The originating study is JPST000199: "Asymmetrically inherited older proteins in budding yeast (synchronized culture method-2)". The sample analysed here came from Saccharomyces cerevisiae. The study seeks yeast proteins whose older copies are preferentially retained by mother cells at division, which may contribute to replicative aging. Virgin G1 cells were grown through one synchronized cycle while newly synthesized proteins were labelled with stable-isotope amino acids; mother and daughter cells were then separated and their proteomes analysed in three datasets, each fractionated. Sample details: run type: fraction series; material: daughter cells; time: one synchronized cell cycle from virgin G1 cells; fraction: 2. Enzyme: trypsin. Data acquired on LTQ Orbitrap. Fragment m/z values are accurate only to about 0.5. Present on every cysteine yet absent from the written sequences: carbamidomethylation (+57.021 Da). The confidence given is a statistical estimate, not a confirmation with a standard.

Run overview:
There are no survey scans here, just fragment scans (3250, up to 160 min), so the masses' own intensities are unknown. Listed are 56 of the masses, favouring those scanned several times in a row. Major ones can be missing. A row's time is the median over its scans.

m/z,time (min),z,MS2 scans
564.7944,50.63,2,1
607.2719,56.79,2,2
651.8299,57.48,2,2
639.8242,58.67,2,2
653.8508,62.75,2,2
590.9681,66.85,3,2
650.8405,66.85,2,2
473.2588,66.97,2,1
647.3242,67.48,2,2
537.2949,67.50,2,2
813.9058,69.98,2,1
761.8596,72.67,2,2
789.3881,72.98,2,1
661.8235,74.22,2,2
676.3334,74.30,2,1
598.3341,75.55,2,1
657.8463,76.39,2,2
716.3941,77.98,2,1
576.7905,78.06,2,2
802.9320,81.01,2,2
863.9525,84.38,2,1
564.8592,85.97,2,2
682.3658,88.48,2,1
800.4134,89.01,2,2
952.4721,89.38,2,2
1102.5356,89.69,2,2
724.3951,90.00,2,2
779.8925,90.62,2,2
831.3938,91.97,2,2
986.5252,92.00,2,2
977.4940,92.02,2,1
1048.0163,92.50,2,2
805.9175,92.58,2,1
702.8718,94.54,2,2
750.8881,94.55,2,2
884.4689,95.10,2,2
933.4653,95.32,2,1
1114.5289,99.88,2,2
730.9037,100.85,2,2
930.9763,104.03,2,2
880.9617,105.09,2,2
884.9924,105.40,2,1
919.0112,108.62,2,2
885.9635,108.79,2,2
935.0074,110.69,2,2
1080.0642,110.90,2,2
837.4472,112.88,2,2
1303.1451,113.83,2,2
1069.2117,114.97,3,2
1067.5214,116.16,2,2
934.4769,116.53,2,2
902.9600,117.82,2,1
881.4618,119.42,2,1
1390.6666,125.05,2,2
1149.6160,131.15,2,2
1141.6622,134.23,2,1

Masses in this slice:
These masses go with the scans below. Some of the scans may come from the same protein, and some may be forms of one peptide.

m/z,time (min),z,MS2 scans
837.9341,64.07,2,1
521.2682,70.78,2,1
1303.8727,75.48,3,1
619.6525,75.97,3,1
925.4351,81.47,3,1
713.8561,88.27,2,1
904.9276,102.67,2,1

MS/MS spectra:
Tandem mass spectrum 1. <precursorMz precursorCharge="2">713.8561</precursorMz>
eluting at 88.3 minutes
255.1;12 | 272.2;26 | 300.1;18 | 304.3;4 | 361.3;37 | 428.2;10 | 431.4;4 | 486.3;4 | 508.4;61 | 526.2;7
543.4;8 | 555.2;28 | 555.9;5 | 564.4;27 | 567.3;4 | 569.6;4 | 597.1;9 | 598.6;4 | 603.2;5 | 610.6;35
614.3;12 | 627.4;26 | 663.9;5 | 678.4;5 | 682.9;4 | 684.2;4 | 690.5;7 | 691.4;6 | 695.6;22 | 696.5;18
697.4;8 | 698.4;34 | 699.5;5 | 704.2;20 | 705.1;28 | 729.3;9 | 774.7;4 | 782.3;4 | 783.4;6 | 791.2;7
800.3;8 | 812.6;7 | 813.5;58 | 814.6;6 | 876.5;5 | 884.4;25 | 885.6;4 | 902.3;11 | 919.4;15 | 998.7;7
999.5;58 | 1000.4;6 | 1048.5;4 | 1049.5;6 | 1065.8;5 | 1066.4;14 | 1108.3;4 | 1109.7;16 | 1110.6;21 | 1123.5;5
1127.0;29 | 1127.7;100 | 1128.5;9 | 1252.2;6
Possible peptides:
- WIQDADALFGER[+6.0201]	very strong, 99%
Peaks accounted for: 627.4: y5, 698.4: y6, 813.5: y7, 884.4: y8, 999.5: y9, 1127.7: y10, 564.4: y10++, 300.1: b2, 428.2: b3, 543.4: b4, 614.3: b5, 729.3: b6, 800.3: b7, 1110.6: y10-NH3, 526.2: b4-NH3, 782.3: b7-H2O, 783.4: b7-NH3, 272.2: a2, 705.1: p-H2O++, 699.5: y6 iso1, 814.6: y7 iso1, 885.6: y8 iso1, 1000.4: y9 iso1, 1128.5: y10 iso1

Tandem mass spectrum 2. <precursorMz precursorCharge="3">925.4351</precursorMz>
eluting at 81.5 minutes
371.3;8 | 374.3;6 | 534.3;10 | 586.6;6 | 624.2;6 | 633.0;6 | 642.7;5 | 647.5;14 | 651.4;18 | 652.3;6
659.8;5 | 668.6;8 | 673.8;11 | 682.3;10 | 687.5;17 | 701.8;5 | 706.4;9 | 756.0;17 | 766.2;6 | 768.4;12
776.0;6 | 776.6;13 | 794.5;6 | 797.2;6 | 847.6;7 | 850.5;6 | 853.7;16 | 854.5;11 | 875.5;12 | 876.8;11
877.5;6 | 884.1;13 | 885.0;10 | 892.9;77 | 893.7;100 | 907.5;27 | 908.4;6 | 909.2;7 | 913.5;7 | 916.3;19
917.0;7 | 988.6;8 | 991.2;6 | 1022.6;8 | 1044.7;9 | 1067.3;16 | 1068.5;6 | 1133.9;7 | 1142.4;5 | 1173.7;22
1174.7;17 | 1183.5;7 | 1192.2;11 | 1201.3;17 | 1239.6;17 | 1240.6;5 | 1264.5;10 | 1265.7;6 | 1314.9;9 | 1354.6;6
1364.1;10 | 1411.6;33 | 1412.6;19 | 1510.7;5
Possible peptides:
- SEPHITELDNQVGDGDCGYTLVAGVK	very strong, 99%
Peaks accounted for: 374.3: y4, 586.6: y6, 687.5: y7, 850.5: y8, 1067.3: y10, 534.3: y10++, 1239.6: y12, 1354.6: y13, 1411.6: y14, 706.4: y14++, 1510.7: y15, 756.0: y15++, 991.2: y19++, 853.7: y24+++, 794.5: b7, 1022.6: b9, 1264.5: b11, 633.0: b11++, 682.3: b12++, 768.4: b14++, 797.2: b15++, 1044.7: b19++, 1201.3: b22++, 1314.9: b25++, 1192.2: b22-H2O++, 907.5: y9 or b8, 1068.5: y10 iso1, 1240.6: y12 iso1, 1265.7: b11 iso1, 1412.6: y14 iso1

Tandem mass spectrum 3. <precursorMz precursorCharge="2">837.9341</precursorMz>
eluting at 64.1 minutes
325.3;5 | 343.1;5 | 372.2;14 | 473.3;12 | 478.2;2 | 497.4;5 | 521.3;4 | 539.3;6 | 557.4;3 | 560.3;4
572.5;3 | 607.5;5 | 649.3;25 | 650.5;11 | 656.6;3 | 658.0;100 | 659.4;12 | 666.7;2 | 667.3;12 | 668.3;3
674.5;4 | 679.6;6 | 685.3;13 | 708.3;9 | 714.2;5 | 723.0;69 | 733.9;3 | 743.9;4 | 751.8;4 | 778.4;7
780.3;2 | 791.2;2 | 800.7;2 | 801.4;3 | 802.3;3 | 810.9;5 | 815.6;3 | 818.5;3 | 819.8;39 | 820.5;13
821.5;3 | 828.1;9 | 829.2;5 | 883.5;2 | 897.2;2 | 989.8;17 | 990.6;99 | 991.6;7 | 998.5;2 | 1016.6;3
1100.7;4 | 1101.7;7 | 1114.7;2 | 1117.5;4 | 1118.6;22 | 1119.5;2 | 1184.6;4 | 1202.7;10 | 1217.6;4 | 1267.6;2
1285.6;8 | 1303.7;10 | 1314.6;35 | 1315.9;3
Possible peptides:
- GDSTPVQPDLSVTPQK[+6.0201]	strong, 90%
Peaks accounted for: 778.4: y7, 990.6: y9, 1118.6: y10, 1217.6: y11, 1314.6: y12, 658.0: y12++, 708.3: y13++, 751.8: y14++, 685.3: b7, 343.1: b4-H2O, 539.3: b6-H2O, 667.3: b7-H2O, 991.6: y9 iso1, 1119.5: y10 iso1

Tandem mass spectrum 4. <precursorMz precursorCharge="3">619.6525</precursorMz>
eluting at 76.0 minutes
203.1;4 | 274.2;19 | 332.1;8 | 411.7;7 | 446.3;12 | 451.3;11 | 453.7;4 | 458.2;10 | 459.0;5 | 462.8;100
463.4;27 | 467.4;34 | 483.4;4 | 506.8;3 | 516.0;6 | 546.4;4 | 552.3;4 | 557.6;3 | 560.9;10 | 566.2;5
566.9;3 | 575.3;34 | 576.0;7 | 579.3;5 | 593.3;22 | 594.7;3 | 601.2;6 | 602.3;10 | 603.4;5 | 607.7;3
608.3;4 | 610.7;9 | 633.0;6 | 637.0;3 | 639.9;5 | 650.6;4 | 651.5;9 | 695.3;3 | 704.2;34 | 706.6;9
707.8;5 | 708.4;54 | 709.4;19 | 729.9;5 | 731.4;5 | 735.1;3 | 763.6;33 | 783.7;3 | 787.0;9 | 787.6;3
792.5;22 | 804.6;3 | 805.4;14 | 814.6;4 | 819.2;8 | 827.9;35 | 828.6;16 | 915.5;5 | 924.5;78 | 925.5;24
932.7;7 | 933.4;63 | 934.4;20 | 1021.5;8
Possible peptides:
- SDELK[+6.0201]EPQPLDFGDVR[+6.0201]	very strong, 99%
Peaks accounted for: 924.5: y8, 462.8: y8++, 575.3: y10++, 639.9: y11++, 763.6: y13++, 827.9: y14++, 203.1: b2, 332.1: b3, 579.3: b5, 708.4: b6, 805.4: b7, 933.4: b8, 467.4: b8++, 915.5: b8-H2O, 458.2: b8-H2O++, 709.4: b6 iso1, 925.5: y8 iso1, 934.4: b8 iso1

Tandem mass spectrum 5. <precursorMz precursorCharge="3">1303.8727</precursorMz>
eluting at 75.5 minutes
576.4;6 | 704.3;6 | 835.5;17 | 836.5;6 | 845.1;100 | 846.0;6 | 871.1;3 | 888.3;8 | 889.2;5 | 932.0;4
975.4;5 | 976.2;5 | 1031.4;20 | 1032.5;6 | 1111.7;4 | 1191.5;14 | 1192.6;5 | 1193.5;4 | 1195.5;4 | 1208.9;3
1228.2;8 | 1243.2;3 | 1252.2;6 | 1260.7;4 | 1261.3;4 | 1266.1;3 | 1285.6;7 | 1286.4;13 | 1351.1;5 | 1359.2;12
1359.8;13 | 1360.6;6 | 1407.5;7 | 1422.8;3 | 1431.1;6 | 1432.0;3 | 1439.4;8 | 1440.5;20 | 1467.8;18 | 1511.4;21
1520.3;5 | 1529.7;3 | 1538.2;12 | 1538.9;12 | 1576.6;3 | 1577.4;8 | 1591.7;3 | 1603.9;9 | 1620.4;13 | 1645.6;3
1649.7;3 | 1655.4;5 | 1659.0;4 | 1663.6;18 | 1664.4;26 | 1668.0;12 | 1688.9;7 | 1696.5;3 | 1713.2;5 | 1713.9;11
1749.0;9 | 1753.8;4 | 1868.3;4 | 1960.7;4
Possible peptides:
- DIGGAAVSSMSGCPVMHESSSSSPPSSECPVMQGDNDR	very strong, 99%
Peaks accounted for: 576.4: y5, 835.5: y7, 1031.4: y9, 1191.5: y10, 1407.5: y12, 1591.7: y14, 1688.9: y15, 845.1: y15++, 932.0: y17++, 1261.3: y23++, 1359.2: y25++, 1439.4: y26++, 1467.8: y27++, 1511.4: y28++, 1576.6: y29++, 1620.4: y30++, 1663.6: y31++, 1749.0: y33++, 1960.7: b20, 1111.7: b23++, 1440.5: b29++, 1538.2: b31++, 1603.9: b32++, 1668.0: b33++, 1696.5: b34++, 1753.8: b35++, 1868.3: b37++, 1243.2: b26-H2O++, 836.5: y7 iso1, 1032.5: y9 iso1, 1192.6: y10 iso1

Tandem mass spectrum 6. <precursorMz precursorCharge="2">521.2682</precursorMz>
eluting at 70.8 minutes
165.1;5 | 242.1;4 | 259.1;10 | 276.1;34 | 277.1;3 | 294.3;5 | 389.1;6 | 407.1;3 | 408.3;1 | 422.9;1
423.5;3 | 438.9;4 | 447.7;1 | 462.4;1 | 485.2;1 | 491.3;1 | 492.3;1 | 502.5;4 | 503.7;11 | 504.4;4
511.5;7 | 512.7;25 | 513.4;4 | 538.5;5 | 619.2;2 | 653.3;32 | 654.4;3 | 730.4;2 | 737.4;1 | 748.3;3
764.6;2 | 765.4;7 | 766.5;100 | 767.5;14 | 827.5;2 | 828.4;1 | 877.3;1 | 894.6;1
Possible peptides:
- FQIDDELR[+6.0201]	very strong, 99%
Peaks accounted for: 294.3: y2, 423.5: y3, 538.5: y4, 653.3: y5, 766.5: y6, 276.1: b2, 389.1: b3, 504.4: b4, 748.3: b6, 438.9: y7-H2O++, 259.1: b2-NH3, 654.4: y5 iso1, 767.5: y6 iso1

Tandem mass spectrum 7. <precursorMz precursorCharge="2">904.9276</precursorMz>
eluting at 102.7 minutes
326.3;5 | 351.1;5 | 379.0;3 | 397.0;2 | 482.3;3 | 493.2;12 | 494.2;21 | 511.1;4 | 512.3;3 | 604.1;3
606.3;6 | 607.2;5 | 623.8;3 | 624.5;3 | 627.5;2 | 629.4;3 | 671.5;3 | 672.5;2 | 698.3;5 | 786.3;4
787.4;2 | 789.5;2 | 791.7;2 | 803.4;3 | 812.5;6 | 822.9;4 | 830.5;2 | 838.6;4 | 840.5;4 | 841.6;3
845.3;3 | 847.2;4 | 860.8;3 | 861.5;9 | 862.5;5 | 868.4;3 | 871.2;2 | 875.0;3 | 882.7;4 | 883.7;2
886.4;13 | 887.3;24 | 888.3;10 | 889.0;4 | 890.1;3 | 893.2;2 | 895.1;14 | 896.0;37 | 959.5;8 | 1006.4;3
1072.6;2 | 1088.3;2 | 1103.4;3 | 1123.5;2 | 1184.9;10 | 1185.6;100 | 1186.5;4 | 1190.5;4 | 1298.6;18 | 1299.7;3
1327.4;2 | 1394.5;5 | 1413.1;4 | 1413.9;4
Possible peptides:
- QGPLDIPENFWDYSK	very strong, 99%
Peaks accounted for: 397.0: y3, 698.3: y5, 845.3: y6, 959.5: y7, 1185.6: y9, 1298.6: y10, 812.5: y13++, 511.1: b5, 624.5: b6, 493.2: b5-H2O, 606.3: b6-H2O, 1394.5: b12-H2O, 494.2: b5-NH3 or y4-H2O, 896.0: p-H2O++, 1186.5: y9 iso1, 1299.7: y10 iso1

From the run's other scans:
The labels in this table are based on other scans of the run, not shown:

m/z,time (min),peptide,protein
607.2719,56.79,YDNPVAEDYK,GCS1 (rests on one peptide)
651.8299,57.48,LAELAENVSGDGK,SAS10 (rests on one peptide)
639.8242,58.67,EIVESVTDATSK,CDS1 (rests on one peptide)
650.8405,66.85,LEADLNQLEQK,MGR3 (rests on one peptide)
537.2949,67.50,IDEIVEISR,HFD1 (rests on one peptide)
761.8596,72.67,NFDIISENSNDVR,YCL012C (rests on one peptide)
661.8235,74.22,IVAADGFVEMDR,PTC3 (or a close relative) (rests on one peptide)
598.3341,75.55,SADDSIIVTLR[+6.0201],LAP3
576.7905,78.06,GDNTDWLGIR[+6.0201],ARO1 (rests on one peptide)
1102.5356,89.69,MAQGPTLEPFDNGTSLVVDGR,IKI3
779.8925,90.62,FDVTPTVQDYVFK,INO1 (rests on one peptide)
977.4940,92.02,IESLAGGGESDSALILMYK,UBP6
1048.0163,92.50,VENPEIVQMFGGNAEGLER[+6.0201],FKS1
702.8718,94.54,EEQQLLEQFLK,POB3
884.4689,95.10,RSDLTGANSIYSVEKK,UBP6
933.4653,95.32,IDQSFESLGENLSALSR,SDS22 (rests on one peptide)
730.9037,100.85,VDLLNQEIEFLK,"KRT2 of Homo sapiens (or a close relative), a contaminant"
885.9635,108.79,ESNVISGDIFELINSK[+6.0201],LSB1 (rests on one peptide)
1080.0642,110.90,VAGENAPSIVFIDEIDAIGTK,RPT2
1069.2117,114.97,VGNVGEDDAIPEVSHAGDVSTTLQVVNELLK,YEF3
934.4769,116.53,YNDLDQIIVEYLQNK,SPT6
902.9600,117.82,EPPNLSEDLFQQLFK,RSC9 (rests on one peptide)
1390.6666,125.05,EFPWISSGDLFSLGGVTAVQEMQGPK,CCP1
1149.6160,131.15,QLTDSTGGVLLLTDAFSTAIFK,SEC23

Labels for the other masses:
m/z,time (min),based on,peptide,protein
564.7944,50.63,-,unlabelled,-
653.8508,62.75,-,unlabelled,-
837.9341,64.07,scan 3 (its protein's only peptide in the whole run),GDSTPVQPDLSVTPQK[+6.0201],NUP60 (rests on one peptide)
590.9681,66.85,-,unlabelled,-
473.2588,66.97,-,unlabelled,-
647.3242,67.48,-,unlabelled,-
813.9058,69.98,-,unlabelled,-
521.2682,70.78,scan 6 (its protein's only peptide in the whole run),FQIDDELR[+6.0201],ELP2 (rests on one peptide)
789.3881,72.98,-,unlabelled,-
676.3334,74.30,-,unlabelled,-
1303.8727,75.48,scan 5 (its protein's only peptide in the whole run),DIGGAAVSSMSGCPVMHESSSSSPPSSECPVMQGDNDR,CYC3 (rests on one peptide)
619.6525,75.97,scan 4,SDELK[+6.0201]EPQPLDFGDVR[+6.0201],YNL035C
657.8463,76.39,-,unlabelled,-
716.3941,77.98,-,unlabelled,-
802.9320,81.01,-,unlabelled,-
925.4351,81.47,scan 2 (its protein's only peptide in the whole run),SEPHITELDNQVGDGDCGYTLVAGVK,DAK1 (rests on one peptide)
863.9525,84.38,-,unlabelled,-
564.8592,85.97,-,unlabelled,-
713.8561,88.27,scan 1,WIQDADALFGER[+6.0201],RNR2
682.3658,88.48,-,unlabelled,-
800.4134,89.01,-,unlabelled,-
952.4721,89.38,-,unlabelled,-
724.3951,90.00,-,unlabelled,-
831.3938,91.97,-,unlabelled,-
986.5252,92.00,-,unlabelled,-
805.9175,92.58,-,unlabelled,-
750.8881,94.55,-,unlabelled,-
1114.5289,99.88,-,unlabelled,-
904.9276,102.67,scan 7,QGPLDIPENFWDYSK,YNL035C
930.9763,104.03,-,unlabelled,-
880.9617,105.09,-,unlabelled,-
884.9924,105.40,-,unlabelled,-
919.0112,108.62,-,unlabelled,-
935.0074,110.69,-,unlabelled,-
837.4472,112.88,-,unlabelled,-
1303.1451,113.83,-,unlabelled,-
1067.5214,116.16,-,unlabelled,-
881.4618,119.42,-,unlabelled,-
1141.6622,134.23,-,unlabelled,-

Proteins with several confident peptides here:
- Scans 4 and 7: 2 peptides of Uncharacterized WD repeat-containing protein YNL035C (YNL035C, P53962). These scans cover residues 225-240 and 324-338 of its 389 residues.